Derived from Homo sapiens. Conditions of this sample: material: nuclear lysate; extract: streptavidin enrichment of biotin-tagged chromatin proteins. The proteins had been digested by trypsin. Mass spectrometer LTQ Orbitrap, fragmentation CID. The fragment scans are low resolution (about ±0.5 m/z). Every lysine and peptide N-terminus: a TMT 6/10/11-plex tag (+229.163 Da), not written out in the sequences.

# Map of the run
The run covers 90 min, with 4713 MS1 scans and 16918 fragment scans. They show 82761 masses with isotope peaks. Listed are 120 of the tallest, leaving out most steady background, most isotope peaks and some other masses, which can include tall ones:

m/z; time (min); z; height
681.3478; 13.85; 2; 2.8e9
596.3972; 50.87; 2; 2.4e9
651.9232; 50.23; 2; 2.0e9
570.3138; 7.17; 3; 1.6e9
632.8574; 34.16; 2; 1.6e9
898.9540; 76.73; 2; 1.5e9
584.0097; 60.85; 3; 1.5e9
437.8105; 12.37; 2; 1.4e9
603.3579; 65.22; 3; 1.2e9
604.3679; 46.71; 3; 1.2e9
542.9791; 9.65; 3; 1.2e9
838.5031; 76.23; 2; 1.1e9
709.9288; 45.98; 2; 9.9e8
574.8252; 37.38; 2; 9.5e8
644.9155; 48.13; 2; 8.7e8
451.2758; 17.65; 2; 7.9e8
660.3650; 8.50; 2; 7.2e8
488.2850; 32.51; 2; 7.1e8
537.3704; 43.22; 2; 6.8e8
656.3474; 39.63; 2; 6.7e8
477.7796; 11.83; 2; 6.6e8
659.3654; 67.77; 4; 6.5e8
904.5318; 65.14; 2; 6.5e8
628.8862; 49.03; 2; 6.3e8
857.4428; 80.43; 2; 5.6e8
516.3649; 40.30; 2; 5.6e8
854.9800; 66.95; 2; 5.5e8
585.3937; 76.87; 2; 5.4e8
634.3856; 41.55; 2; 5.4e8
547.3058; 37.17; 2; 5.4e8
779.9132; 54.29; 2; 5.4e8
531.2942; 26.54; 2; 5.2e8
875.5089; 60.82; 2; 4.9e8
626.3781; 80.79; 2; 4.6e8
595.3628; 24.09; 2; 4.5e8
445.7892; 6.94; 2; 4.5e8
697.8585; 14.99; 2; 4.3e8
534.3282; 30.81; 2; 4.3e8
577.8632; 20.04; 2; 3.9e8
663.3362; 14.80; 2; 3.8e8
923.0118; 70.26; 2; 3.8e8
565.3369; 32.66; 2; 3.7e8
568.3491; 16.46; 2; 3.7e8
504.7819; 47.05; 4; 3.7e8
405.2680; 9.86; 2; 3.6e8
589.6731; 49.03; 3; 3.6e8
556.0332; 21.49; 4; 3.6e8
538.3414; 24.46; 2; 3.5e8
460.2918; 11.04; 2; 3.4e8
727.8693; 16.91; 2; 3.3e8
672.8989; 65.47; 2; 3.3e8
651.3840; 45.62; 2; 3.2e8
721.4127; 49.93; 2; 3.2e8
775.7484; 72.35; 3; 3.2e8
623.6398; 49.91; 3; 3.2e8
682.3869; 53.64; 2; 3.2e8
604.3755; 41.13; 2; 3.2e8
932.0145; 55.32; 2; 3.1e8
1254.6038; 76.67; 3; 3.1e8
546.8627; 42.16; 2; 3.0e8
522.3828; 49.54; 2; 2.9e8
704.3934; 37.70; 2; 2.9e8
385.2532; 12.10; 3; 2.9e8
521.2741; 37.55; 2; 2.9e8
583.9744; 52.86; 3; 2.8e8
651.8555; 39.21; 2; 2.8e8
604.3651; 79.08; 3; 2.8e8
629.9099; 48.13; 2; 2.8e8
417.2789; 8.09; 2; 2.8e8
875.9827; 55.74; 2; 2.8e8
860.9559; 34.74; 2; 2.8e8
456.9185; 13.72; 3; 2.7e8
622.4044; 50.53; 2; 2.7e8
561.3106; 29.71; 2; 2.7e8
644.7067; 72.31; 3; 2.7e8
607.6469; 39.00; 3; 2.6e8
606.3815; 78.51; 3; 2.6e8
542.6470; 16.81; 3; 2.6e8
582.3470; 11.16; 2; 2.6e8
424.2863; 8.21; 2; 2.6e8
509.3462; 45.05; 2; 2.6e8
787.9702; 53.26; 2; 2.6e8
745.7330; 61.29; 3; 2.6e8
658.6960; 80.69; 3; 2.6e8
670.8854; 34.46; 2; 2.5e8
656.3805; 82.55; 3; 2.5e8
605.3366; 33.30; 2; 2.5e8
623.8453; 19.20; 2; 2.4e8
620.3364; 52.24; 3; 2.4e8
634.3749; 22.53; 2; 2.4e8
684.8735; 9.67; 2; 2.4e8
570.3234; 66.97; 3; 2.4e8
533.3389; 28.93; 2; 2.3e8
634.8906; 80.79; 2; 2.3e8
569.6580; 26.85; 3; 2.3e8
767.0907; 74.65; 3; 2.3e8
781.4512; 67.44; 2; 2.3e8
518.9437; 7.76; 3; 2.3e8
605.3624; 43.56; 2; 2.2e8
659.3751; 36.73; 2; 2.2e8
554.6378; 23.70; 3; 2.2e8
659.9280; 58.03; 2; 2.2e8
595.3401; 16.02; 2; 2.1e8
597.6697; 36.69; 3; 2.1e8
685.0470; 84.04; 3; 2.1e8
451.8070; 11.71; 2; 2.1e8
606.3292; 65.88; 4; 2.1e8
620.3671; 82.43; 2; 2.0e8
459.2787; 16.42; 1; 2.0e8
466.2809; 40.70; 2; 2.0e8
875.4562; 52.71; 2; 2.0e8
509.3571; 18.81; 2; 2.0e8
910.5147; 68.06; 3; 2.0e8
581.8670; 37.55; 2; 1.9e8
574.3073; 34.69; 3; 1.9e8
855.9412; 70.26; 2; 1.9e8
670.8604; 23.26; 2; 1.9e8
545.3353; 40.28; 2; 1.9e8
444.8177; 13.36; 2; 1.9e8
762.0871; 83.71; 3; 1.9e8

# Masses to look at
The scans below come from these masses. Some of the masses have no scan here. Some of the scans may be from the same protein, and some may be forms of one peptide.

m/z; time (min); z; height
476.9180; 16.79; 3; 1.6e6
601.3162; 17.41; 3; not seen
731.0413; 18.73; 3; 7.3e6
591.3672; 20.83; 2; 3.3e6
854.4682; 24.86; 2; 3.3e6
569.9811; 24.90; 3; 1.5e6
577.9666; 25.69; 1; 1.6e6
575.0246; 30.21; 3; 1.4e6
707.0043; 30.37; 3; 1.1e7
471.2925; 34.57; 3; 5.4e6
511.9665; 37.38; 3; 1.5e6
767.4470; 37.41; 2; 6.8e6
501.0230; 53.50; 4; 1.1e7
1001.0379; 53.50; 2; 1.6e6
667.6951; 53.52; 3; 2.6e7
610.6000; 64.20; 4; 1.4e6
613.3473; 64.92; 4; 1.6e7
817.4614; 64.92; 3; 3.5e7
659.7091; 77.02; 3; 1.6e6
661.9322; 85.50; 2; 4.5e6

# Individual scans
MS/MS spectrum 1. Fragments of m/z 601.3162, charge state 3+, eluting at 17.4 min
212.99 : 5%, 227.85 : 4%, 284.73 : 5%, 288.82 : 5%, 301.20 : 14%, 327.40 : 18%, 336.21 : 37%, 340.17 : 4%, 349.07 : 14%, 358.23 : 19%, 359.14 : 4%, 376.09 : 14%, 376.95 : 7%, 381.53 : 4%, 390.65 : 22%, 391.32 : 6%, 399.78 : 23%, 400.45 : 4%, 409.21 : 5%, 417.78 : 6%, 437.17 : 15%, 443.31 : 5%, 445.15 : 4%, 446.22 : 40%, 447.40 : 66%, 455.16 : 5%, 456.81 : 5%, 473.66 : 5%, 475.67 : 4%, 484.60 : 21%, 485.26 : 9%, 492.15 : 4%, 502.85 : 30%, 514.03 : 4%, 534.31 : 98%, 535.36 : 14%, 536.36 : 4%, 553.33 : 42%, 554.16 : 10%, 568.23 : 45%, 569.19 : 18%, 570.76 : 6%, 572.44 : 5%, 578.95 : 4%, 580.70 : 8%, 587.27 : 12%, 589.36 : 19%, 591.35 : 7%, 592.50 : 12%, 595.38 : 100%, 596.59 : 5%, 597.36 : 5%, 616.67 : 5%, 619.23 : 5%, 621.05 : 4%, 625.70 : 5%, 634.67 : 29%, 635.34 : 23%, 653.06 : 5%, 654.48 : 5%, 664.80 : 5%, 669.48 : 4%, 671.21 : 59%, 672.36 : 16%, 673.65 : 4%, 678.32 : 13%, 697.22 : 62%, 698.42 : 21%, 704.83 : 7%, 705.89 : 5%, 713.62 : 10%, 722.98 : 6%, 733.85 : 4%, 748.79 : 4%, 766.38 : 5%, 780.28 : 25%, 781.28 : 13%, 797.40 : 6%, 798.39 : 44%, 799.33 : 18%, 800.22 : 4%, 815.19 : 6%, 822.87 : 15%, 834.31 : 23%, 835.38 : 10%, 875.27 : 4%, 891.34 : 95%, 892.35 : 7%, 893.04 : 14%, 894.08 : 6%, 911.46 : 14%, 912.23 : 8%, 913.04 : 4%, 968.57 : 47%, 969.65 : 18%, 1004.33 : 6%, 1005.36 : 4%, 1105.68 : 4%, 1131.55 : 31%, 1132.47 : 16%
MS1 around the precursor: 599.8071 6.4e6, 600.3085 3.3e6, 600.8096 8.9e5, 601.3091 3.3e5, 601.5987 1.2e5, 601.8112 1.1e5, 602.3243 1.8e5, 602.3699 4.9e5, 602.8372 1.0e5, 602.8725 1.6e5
Candidate sequences: {"GAPIETLGYHSASNR": 0.99}
Assignments: 376.09: y3, 534.31: y5, 671.21: y6, 336.21: y6(2+), 834.31: y7, 417.78: y7(2+), 891.34: y8, 446.22: y8(2+), 1004.33: y9, 502.85: y9(2+), 553.33: y10(2+), 722.98: y13(2+), 358.23: b2, 455.16: b3, 568.23: b4, 697.22: b5, 798.39: b6, 911.46: b7, 968.57: b8, 484.60: b8(2+), 1131.55: b9, 634.67: b10(2+), 678.32: b11(2+), 340.17: b2-18, 780.28: b6-18, 437.17: b3-18 or y8-18(2+), 447.40: y4 or b7-18(2+), 595.38: precursor-18(3+), 535.36: y5+i, 569.19: b4+i, 672.36: y6+i, 698.42: b5+i, 781.28: b6-18+i, 799.33: b6+i, 835.38: y7+i, 892.35: y8+i, 969.65: b8+i, 1005.36: y9+i, 1132.47: b9+i

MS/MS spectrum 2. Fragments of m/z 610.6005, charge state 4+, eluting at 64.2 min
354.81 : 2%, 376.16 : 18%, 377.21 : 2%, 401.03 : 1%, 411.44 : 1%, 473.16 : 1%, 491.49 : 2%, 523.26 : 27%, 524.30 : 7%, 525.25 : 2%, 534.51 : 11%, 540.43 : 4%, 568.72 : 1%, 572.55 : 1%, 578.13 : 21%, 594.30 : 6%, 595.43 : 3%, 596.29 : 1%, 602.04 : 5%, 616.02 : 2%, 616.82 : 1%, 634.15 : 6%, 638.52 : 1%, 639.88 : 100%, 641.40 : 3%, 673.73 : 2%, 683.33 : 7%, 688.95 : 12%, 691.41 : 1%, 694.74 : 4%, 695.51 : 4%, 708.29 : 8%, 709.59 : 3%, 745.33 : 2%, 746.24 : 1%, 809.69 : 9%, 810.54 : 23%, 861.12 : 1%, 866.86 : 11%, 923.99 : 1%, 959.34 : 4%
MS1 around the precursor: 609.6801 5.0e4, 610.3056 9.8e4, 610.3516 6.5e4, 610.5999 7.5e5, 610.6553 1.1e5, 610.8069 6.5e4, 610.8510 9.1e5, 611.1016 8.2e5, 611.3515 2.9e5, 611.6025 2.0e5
Candidate sequences: {"KQETSWGLTEINAFK": 0.99}
Assignments: 376.16: y1, 523.26: y2, 594.30: y3, 708.29: y4, 694.74: b8(2+), 745.33: b9(2+), 809.69: b10(2+), 866.86: b11(2+), 639.88: b13(3+), 377.21: y1+i, 524.30: y2+i, 595.43: y3+i

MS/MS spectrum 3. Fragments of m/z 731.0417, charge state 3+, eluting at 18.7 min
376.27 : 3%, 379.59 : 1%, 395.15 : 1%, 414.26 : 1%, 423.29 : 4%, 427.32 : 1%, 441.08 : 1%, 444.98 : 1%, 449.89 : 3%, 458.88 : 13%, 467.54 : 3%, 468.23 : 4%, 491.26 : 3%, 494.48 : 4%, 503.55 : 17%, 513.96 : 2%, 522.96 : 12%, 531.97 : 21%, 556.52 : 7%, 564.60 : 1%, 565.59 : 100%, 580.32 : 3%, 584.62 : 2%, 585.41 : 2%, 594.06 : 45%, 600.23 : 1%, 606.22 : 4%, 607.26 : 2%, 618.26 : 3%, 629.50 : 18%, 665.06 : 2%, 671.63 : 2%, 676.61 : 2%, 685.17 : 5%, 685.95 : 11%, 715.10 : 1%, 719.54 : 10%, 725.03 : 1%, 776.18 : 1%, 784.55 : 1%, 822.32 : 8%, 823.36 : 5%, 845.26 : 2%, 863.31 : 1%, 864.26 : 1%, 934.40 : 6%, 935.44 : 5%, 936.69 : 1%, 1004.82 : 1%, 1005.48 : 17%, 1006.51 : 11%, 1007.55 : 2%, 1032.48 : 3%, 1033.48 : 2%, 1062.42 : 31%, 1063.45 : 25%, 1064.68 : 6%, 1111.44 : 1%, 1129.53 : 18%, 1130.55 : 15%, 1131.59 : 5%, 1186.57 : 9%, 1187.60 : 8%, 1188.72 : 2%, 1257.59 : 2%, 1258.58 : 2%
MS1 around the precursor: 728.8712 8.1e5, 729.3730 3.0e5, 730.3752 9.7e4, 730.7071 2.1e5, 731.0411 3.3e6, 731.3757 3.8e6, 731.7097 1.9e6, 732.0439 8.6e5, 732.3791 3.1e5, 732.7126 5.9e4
Candidate sequences: {"ADTTTGSAAGPPLSEDDK": 0.99}
Assignments: 376.27: y1, 491.26: y2, 606.22: y3, 822.32: y5, 1032.48: y7, 1129.53: y8, 565.59: y8(2+), 1186.57: y9, 594.06: y9(2+), 1257.59: y10, 629.50: y10(2+), 618.26: b4, 934.40: b8, 1005.48: b9, 503.55: b9(2+), 1062.42: b10, 531.97: b10(2+), 580.32: b11(2+), 522.96: b10-18(2+), 607.26: y3+i, 823.36: y5+i, 1006.51: b9+i, 1033.48: y7+i, 1063.45: b10+i, 1130.55: y8+i, 1187.60: y9+i

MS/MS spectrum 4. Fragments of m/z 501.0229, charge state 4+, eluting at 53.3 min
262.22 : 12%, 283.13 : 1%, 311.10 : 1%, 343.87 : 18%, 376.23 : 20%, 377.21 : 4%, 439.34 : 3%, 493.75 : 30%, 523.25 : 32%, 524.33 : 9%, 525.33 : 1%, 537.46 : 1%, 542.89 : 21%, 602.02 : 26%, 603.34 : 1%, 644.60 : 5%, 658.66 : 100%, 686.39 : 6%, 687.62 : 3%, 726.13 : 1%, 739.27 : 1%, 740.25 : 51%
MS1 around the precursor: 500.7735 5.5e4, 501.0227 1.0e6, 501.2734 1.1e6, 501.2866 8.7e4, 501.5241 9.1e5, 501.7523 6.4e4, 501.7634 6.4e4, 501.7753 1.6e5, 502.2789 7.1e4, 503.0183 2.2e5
Candidate sequences: {"TYHEVVDEIYFK": 0.90}
Assignments: 376.23: y1, 523.25: y2, 262.22: y2(2+), 686.39: y3, 343.87: y3(2+), 602.02: b8(2+), 658.66: b9(2+), 740.25: b10(2+), 377.21: y1+i, 524.33: y2+i

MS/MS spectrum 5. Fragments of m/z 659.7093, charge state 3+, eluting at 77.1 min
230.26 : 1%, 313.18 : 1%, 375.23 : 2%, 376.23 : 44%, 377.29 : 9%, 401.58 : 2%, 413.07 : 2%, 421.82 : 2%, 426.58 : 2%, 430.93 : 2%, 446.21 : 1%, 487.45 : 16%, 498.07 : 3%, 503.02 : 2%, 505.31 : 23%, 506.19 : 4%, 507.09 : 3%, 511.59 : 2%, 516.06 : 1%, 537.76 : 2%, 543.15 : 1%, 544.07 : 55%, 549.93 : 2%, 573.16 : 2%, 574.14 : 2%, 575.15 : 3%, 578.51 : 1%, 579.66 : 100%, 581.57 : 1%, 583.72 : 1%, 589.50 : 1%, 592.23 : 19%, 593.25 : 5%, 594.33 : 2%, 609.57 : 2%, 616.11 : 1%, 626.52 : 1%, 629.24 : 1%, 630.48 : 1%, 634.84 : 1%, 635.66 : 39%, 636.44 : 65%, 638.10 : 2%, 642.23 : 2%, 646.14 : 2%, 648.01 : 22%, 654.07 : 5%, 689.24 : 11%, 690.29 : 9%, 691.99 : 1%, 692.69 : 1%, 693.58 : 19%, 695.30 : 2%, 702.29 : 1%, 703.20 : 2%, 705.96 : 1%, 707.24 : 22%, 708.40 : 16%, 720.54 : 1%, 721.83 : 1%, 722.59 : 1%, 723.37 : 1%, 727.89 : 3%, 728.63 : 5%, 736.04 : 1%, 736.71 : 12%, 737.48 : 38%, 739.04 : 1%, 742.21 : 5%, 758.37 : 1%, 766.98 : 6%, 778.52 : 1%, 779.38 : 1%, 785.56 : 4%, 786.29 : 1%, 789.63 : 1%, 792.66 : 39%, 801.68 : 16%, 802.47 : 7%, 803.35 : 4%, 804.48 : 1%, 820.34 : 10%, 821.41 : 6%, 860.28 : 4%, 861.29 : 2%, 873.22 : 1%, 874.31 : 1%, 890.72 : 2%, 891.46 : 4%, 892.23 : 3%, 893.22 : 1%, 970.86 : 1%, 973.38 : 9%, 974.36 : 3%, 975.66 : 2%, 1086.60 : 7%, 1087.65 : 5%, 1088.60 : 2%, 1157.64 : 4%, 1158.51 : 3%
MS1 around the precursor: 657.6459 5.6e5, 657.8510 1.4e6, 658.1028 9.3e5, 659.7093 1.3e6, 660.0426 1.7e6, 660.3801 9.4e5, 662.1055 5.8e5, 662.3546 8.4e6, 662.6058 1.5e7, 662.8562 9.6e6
Candidate sequences: {"ETLESALIALDSEK": 0.99}
Assignments: 376.23: y1, 505.31: y2, 592.23: y3, 707.24: y4, 820.34: y5, 891.46: y6, 573.16: b3, 860.28: b6, 973.38: b7, 487.45: b7(2+), 1086.60: b8, 544.07: b8(2+), 1157.64: b9, 579.66: b9(2+), 635.66: b10(2+), 693.58: b11(2+), 736.71: b12(2+), 575.15: y3-17, 689.24: y4-18, 727.89: b12-18(2+), 792.66: b13-18(2+), 801.68: b13(2+) or y13-17(2+), 377.29: y1+i, 506.19: y2+i, 593.25: y3+i, 821.41: y5+i, 861.29: b6+i, 974.36: b7+i, 1087.65: b8+i, 1158.51: b9+i

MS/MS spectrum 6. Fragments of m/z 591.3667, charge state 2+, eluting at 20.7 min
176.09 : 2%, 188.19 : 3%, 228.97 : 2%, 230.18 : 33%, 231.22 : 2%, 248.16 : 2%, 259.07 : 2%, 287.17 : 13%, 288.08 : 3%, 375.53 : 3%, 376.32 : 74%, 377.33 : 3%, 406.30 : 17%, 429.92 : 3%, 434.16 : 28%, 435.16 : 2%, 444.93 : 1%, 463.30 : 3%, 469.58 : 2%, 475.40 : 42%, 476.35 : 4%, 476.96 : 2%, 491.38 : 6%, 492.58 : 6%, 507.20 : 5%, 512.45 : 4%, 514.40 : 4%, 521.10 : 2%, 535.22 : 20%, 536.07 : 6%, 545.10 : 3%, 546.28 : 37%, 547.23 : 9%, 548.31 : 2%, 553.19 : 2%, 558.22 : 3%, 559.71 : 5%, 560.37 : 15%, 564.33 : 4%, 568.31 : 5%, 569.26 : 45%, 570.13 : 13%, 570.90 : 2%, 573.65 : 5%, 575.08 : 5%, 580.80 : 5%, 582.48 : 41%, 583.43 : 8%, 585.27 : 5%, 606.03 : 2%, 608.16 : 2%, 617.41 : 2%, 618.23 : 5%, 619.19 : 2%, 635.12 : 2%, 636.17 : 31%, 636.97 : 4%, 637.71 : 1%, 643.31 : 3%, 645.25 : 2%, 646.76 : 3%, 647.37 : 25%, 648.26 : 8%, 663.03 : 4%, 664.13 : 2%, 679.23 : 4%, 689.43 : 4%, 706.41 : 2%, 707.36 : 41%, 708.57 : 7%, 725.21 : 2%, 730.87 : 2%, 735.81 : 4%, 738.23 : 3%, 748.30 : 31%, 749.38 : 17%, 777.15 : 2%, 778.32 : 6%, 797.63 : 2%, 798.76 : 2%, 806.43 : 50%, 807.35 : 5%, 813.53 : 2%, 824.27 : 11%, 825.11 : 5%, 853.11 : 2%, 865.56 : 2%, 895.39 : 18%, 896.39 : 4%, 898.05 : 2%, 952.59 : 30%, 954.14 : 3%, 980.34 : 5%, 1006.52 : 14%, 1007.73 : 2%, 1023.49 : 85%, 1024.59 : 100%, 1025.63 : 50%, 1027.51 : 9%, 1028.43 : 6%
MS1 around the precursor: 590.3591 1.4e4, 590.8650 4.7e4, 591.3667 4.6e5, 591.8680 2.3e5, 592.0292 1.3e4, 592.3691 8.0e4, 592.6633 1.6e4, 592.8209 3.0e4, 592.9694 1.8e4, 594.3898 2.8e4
Candidate sequences: {"GFTTAVK": 0.99}
Assignments: 376.32: y1, 475.40: y2, 546.28: y3, 647.37: y4, 748.30: y5, 895.39: y6, 287.17: b1, 434.16: b2, 535.22: b3, 636.17: b4, 707.36: b5, 806.43: b6, 618.23: b4-18, 259.07: a1, 406.30: a2, 507.20: a3, 582.48: precursor-18(2+), 377.33: y1+i, 435.16: b2+i, 476.35: y2+i, 536.07: b3+i, 547.23: y3+i, 619.19: b4-18+i, 636.97: b4+i, 648.26: y4+i, 749.38: y5+i, 807.35: b6+i, 896.39: y6+i

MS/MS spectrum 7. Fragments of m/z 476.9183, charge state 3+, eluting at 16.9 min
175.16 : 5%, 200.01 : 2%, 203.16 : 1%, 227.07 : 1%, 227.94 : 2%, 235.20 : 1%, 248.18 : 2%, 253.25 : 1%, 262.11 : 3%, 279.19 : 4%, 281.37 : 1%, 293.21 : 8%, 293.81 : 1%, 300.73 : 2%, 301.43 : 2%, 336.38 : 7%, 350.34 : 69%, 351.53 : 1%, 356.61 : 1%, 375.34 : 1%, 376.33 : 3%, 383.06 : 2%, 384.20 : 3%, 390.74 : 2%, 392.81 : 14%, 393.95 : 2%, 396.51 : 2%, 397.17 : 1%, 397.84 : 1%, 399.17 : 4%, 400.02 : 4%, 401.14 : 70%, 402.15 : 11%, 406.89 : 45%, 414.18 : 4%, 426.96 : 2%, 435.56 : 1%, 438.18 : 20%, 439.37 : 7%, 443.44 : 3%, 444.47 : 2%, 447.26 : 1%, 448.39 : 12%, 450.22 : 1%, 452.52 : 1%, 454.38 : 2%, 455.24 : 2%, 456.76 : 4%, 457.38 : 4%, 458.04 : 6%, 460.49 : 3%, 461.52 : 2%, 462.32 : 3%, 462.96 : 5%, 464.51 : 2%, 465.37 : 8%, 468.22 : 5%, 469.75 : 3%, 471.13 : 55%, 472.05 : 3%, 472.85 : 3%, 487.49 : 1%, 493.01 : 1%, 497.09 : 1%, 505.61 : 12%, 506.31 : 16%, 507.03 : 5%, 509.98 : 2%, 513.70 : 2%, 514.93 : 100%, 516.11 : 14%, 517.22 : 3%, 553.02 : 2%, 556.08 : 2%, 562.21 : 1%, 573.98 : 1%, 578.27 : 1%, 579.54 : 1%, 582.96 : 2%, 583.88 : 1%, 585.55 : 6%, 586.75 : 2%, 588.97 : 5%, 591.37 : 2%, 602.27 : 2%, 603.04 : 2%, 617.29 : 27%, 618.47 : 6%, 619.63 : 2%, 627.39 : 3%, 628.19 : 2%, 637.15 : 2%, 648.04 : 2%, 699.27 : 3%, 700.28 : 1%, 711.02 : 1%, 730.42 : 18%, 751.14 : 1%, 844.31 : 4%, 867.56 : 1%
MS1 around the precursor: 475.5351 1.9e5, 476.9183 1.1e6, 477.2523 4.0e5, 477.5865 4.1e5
Candidate sequences: {"AHFNLTDPER": 0.99}
Assignments: 175.16: y1, 401.14: y3, 617.29: y5, 730.42: y6, 844.31: y7, 438.18: b2, 699.27: b4, 350.34: b4(2+), 406.89: b5(2+), 457.38: b6(2+), 514.93: b7(2+), 448.39: b6-18(2+), 471.13: precursor-18(3+), 402.15: y3+i, 439.37: b2+i, 618.47: y5+i, 700.28: b4+i

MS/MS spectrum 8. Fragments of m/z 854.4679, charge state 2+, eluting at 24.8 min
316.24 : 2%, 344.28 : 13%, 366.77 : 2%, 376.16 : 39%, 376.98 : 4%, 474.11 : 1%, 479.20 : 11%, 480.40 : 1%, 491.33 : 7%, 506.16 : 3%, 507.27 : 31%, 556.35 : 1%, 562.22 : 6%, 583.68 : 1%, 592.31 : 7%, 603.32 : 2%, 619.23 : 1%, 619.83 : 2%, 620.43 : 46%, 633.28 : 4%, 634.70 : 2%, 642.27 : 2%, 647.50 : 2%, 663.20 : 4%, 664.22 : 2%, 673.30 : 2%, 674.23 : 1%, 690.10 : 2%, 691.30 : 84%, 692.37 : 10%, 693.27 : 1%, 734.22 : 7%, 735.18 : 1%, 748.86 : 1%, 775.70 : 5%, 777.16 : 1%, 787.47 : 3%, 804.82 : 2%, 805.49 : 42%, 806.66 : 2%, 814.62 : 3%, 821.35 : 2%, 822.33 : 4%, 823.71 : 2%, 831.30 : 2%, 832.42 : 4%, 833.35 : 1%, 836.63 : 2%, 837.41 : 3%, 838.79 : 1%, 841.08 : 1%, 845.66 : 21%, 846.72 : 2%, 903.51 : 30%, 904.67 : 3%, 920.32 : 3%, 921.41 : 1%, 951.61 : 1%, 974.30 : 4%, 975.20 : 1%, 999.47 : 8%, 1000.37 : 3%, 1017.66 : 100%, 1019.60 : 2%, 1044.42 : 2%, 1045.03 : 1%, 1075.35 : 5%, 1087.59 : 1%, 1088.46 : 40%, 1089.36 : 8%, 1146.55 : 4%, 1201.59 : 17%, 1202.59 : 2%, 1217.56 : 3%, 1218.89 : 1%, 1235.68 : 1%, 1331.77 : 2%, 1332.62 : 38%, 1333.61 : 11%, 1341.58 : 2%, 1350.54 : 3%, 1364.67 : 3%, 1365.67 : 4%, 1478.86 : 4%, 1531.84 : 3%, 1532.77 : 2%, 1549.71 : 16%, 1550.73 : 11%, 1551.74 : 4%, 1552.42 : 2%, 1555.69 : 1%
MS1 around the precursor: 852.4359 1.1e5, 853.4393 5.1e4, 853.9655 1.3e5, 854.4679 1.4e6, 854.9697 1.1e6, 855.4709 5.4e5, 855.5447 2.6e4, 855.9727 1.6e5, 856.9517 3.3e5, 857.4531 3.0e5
Candidate sequences: {"NYLAPDATAADK": 0.99}
Assignments: 376.16: y1, 491.33: y2, 562.22: y3, 633.28: y4, 734.22: y5, 805.49: y6, 920.32: y7, 1017.66: y8, 1088.46: y9, 1201.59: y10, 1364.67: y11, 344.28: b1, 507.27: b2, 620.43: b3, 691.30: b4, 903.51: b6, 974.30: b7, 1075.35: b8, 1146.55: b9, 1217.56: b10, 1332.62: b11, 787.47: y6-18, 999.47: y8-18, 479.20: a2, 592.31: a3, 845.66: precursor-18(2+), 376.98: y1+i, 692.37: b4+i, 735.18: y5+i, 806.66: y6+i, 904.67: b6+i, 921.41: y7+i, 975.20: b7+i, 1000.37: y8-18+i, 1089.36: y9+i, 1202.59: y10+i, 1333.61: b11+i

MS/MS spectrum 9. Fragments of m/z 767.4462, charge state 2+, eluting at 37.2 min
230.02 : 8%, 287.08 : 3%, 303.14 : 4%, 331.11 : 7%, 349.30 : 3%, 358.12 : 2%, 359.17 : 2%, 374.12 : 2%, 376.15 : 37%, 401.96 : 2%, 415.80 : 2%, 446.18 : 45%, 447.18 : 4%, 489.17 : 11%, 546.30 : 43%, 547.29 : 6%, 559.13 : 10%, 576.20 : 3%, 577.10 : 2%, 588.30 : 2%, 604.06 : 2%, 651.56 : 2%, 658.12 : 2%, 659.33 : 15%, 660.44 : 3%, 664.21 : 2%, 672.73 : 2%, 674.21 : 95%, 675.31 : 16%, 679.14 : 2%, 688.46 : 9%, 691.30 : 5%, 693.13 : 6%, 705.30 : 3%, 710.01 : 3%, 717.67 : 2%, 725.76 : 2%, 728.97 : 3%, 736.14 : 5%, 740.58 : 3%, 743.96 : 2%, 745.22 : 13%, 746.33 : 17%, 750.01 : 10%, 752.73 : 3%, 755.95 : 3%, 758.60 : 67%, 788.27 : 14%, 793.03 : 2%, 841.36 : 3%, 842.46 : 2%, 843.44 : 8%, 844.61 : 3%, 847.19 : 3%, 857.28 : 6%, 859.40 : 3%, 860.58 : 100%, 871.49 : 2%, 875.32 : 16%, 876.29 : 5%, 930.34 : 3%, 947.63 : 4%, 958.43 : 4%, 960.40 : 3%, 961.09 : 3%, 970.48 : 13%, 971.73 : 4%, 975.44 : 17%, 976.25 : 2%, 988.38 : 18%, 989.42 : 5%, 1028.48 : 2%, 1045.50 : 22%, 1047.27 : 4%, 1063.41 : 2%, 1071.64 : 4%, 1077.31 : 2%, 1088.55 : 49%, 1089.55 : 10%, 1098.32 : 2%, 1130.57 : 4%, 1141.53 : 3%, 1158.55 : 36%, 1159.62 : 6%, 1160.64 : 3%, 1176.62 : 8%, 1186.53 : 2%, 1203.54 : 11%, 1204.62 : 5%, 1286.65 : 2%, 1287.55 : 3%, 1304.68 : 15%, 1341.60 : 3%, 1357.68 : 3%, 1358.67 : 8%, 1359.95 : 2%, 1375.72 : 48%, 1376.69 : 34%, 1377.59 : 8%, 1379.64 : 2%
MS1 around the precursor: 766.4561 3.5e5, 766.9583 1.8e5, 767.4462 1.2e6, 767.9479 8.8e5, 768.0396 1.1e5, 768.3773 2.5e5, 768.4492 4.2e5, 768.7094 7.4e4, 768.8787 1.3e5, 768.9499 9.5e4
Candidate sequences: {"TDLDNSIGIK": 0.99}
Assignments: 376.15: y1, 489.17: y2, 546.30: y3, 659.33: y4, 746.33: y5, 860.58: y6, 975.44: y7, 1088.55: y8, 1203.54: y9, 331.11: b1, 446.18: b2, 559.13: b3, 674.21: b4, 788.27: b5, 875.32: b6, 988.38: b7, 1045.50: b8, 1158.55: b9, 358.12: y1-18, 843.44: y6-17, 958.43: y7-17, 1186.53: y9-17, 857.28: b6-18, 970.48: b7-18, 1141.53: b9-17, 303.14: a1, 960.40: a7, 758.60: precursor-18(2+), 447.18: b2+i, 547.29: y3+i, 660.44: y4+i, 675.31: b4+i, 844.61: y6-17+i, 876.29: b6+i, 976.25: y7+i, 989.42: b7+i, 1089.55: y8+i, 1159.62: b9+i, 1204.62: y9+i

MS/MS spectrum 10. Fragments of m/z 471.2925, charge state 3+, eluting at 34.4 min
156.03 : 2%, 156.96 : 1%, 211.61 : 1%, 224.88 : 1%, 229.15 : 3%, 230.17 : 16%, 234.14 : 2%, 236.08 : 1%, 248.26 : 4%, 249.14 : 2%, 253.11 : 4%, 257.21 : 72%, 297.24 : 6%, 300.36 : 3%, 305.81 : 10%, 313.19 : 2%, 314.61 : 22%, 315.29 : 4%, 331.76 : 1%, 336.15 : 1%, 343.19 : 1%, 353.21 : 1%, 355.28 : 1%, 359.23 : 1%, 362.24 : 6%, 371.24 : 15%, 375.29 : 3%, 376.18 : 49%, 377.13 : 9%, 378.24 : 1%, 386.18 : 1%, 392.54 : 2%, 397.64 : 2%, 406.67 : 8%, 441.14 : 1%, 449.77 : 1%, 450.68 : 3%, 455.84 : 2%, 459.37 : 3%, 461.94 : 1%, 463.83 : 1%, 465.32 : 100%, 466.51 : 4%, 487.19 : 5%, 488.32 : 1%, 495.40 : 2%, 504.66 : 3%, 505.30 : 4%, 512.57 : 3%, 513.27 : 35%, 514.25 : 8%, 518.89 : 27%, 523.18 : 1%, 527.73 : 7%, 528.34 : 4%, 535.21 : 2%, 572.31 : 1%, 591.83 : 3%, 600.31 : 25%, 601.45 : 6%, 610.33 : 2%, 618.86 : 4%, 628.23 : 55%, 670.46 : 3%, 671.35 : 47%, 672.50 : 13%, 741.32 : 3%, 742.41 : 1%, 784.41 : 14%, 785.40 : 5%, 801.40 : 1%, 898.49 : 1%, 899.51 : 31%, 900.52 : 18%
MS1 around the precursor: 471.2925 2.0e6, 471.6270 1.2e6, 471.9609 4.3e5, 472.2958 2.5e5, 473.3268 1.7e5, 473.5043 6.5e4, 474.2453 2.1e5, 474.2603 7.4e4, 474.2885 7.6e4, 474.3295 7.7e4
Candidate sequences: {"LSGLALDHK": 0.99}
Assignments: 376.18: y1, 513.27: y2, 257.21: y2(2+), 628.23: y3, 314.61: y3(2+), 741.32: y4, 371.24: y4(2+), 406.67: y5(2+), 535.21: y8(2+), 487.19: b3, 600.31: b4, 671.35: b5, 784.41: b6, 899.51: b7, 518.89: b8(2+), 610.33: y3-18, 465.32: precursor-18(3+), 377.13: y1+i, 488.32: b3+i, 514.25: y2+i, 601.45: b4+i, 672.50: b5+i, 742.41: y4+i, 785.40: b6+i, 900.52: b7+i

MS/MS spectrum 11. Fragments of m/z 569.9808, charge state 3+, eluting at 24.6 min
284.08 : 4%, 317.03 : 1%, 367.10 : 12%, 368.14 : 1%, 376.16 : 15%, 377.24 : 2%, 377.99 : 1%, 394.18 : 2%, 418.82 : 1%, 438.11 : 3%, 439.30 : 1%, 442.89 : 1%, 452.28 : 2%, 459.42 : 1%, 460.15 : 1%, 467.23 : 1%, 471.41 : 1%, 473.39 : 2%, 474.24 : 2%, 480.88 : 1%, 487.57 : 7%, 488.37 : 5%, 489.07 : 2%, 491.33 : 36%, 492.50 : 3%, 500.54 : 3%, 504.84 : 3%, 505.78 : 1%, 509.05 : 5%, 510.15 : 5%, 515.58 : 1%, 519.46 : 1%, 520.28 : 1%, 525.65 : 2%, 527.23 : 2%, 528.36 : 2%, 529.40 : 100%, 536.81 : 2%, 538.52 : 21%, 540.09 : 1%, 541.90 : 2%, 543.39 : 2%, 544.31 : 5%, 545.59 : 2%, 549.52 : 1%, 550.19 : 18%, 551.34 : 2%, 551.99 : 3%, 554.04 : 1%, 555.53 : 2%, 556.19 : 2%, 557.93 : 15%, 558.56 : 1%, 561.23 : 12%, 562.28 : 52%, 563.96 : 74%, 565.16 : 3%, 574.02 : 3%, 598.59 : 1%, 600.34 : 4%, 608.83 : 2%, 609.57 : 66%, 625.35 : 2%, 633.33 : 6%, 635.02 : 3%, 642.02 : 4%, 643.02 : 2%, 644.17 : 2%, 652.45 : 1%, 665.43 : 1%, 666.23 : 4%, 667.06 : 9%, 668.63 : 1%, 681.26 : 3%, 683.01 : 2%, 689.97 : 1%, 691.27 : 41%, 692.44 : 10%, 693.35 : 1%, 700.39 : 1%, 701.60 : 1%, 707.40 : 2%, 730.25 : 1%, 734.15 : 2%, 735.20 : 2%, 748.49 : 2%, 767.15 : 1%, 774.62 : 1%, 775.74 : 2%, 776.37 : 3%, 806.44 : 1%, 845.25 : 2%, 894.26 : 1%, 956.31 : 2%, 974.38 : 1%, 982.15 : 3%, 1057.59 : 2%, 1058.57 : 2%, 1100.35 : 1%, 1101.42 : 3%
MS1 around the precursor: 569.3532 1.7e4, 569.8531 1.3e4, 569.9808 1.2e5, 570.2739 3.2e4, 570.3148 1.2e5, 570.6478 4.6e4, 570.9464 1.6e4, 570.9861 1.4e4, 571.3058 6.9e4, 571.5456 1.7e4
The same neutral mass as scan 8, at another charge and at about the same time. Shared peaks include scan 8's b4, y1, y2, y3 and y4.
Candidate sequences: {"NYLAPDATAADK": 0.99}
Assignments: 376.16: y1, 491.33: y2, 562.28: y3, 633.33: y4, 691.27: b4, 538.52: b8(2+), 609.57: b10(2+), 667.06: b11(2+), 544.31: y3-18, 529.40: b8-18(2+), 563.96: precursor-18(3+), 377.24: y1+i, 492.50: y2+i, 692.44: b4+i

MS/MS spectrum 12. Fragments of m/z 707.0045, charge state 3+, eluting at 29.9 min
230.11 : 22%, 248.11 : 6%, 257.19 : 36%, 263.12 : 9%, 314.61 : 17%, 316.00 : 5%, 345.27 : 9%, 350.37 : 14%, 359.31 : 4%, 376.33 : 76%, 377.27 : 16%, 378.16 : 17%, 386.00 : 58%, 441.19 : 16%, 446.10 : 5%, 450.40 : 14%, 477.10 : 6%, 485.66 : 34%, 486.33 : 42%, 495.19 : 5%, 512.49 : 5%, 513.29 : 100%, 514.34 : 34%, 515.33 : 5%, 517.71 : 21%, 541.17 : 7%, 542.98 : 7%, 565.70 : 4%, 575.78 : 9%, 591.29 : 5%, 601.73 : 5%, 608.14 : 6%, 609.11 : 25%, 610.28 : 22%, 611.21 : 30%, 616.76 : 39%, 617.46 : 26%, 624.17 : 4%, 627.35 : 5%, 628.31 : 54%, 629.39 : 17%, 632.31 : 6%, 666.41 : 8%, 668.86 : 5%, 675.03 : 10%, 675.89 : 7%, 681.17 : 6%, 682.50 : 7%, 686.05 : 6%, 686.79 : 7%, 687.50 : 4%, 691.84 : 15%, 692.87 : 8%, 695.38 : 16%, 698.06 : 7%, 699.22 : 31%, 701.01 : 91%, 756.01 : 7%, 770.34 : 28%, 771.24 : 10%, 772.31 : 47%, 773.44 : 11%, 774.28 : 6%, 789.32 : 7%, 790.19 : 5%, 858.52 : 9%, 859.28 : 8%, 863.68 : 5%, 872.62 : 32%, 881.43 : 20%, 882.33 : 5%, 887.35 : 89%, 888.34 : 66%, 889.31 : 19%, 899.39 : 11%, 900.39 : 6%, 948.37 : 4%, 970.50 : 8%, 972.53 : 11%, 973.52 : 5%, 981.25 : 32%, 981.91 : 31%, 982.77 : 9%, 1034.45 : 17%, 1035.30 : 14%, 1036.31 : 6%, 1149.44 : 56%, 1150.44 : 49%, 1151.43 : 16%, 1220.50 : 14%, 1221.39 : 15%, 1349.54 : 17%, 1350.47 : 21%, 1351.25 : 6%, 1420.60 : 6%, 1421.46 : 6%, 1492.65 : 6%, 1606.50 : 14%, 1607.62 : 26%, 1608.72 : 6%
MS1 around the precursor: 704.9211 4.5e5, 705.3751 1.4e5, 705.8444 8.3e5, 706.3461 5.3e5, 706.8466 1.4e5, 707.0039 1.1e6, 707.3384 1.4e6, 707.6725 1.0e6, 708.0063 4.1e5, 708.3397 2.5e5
Candidate sequences: {"DTYYDFDAEAADHK": 0.99}
Assignments: 376.33: y1, 513.29: y2, 257.19: y2(2+), 628.31: y3, 314.61: y3(2+), 699.22: y4, 350.37: y4(2+), 770.34: y5, 899.39: y6, 450.40: y6(2+), 970.50: y7, 485.66: y7(2+), 616.76: y9(2+), 756.01: y11(2+), 345.27: b1, 446.10: b2, 772.31: b4, 887.35: b5, 1034.45: b6, 517.71: b6(2+), 1149.44: b7, 1220.50: b8, 1349.54: b9, 1420.60: b10, 1606.50: b12, 872.62: b13(2+), 495.19: y2-18, 881.43: y6-18, 1492.65: y11-18, 591.29: b3-18, 601.73: b8-18(2+), 611.21: b8(2+) or y3-17, 701.01: precursor-18(3+), 377.27: y1+i, 514.34: y2+i, 629.39: y3+i, 771.24: y5+i, 773.44: b4+i, 882.33: y6-18+i, 900.39: y6+i, 1035.30: b6+i, 1150.44: b7+i, 1421.46: b10+i

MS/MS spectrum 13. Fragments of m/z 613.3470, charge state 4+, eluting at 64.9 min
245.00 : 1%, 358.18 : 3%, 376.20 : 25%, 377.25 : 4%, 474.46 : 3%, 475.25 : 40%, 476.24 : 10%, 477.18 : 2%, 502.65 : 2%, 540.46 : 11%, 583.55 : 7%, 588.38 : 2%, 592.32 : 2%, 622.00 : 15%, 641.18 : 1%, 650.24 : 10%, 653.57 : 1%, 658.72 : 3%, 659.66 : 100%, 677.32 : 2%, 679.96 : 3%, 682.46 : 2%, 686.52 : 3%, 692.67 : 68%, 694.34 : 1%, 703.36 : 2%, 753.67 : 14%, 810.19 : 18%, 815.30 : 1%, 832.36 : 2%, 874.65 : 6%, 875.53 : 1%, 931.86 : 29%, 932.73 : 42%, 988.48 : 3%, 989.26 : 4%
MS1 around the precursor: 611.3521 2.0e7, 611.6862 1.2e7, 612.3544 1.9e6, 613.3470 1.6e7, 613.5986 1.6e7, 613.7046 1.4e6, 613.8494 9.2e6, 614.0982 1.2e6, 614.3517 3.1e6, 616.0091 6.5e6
Candidate sequences: {"QKPSNTEDFIEDIVK": 0.99}
Assignments: 376.20: y1, 475.25: y2, 588.38: y3, 703.36: y4, 622.00: b7(2+), 679.96: b8(2+), 753.67: b9(2+), 810.19: b10(2+), 874.65: b11(2+), 931.86: b12(2+), 988.48: b13(2+), 377.25: y1+i, 476.24: y2+i

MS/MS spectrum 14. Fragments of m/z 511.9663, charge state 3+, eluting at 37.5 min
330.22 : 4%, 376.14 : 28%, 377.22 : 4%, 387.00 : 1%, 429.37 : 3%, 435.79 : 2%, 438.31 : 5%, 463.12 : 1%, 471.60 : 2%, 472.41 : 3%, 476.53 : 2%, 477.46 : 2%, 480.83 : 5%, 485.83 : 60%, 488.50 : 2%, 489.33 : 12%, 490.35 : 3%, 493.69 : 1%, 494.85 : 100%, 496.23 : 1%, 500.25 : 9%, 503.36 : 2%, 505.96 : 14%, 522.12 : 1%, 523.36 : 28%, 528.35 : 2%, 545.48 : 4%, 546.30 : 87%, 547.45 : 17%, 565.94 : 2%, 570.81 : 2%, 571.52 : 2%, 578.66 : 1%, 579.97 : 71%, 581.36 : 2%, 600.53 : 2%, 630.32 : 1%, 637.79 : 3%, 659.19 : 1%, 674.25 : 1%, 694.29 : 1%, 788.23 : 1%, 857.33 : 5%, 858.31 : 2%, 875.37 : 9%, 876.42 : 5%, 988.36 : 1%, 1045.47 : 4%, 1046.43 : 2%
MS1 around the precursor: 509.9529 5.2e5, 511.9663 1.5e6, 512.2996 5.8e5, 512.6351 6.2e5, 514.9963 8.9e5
The same neutral mass as scan 9, at another charge and at about the same time. Shared peaks include that scan's b6, b8, y1, y2 and y3.
Candidate sequences: {"TDLDNSIGIK": 0.99}
Assignments: 376.14: y1, 489.33: y2, 546.30: y3, 330.22: y4(2+), 488.50: y7(2+), 875.37: b6, 438.31: b6(2+), 494.85: b7(2+), 1045.47: b8, 523.36: b8(2+), 579.97: b9(2+), 857.33: b6-18, 485.83: b7-18(2+), 570.81: b9-18(2+), 505.96: precursor-18(3+), 377.22: y1+i, 490.35: y2+i, 547.45: y3+i, 876.42: b6+i, 1046.43: b8+i

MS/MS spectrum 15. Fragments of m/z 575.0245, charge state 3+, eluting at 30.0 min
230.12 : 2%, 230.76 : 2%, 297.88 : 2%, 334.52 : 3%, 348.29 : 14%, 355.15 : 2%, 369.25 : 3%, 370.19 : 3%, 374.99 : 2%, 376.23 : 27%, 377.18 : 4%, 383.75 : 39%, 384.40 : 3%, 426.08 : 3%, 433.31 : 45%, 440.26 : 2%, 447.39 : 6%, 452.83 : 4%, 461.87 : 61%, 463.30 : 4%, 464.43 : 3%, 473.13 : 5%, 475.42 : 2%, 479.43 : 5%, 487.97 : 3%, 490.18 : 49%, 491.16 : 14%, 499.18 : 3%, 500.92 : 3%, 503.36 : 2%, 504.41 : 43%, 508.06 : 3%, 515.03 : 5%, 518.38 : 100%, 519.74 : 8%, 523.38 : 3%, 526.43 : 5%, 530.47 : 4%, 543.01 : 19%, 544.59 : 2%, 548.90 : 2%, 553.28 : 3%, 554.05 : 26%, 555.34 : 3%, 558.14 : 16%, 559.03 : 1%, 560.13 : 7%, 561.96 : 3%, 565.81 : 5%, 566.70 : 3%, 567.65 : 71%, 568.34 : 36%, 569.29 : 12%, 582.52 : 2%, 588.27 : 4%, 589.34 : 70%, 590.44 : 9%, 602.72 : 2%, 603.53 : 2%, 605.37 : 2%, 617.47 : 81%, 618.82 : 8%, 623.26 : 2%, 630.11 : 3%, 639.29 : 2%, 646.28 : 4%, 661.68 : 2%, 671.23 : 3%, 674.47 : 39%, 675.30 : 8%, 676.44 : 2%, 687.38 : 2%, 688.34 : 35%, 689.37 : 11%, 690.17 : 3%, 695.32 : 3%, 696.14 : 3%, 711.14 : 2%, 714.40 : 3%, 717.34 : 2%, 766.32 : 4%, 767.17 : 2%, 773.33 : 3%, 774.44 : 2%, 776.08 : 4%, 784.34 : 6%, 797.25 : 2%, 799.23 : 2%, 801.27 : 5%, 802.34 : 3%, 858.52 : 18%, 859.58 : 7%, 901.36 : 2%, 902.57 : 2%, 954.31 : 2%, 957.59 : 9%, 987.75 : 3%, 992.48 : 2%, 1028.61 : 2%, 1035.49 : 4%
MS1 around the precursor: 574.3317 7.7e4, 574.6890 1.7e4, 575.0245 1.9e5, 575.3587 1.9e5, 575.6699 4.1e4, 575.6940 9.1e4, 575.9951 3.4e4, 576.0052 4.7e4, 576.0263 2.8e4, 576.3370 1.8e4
Candidate sequences: {"VTQHAVGIVVNK": 0.99}
Assignments: 376.23: y1, 490.18: y2, 589.34: y3, 688.34: y4, 858.52: y6, 957.59: y7, 479.43: y7(2+), 1028.61: y8, 695.32: b4, 348.29: b4(2+), 766.32: b5, 383.75: b5(2+), 433.31: b6(2+), 461.87: b7(2+), 1035.49: b8, 518.38: b8(2+), 567.65: b9(2+), 617.47: b10(2+), 674.47: b11(2+), 377.18: y1+i, 491.16: y2+i, 590.44: y3+i, 689.37: y4+i, 767.17: b5+i, 859.58: y6+i

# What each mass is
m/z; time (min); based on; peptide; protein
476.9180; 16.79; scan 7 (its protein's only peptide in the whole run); AHFNLTDPER; ZNF280A (rests on one peptide)
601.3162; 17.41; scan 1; GAPIETLGYHSASNR; RPRD2
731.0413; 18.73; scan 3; ADTTTGSAAGPPLSEDDK; EHMT1
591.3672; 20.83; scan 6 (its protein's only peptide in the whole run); GFTTAVK; AGPAT3 (rests on one peptide)
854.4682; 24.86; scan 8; NYLAPDATAADK; AFF4
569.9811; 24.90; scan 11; NYLAPDATAADK; AFF4
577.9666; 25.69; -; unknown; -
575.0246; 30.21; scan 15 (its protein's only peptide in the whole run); VTQHAVGIVVNK; RPL21 (rests on one peptide)
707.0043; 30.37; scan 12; DTYYDFDAEAADHK; SUPT6H
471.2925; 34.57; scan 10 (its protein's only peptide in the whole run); LSGLALDHK; SLC43A1 (rests on one peptide)
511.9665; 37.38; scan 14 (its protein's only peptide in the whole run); TDLDNSIGIK; ESF1 (rests on one peptide)
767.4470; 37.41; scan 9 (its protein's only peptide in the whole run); TDLDNSIGIK; ESF1 (rests on one peptide)
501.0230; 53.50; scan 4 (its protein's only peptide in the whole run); TYHEVVDEIYFK; PRPF38B (rests on one peptide)
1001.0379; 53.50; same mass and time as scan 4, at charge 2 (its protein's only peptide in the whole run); TYHEVVDEIYFK; PRPF38B (rests on one peptide)
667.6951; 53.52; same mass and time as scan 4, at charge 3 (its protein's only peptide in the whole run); TYHEVVDEIYFK; PRPF38B (rests on one peptide)
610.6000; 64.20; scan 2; KQETSWGLTEINAFK; PEX1
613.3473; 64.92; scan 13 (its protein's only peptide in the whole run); QKPSNTEDFIEDIVK; RECQL (rests on one peptide)
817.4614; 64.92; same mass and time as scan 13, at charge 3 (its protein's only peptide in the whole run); QKPSNTEDFIEDIVK; RECQL (rests on one peptide)
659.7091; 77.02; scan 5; ETLESALIALDSEK; EHMT1
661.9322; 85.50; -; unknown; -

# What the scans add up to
- Scans 3 and 5: 2 peptides of Histone-lysine N-methyltransferase EHMT1 (EHMT1, Q9H9B1). These scans cover residues 667-684 and 718-731 of its 1298 residues.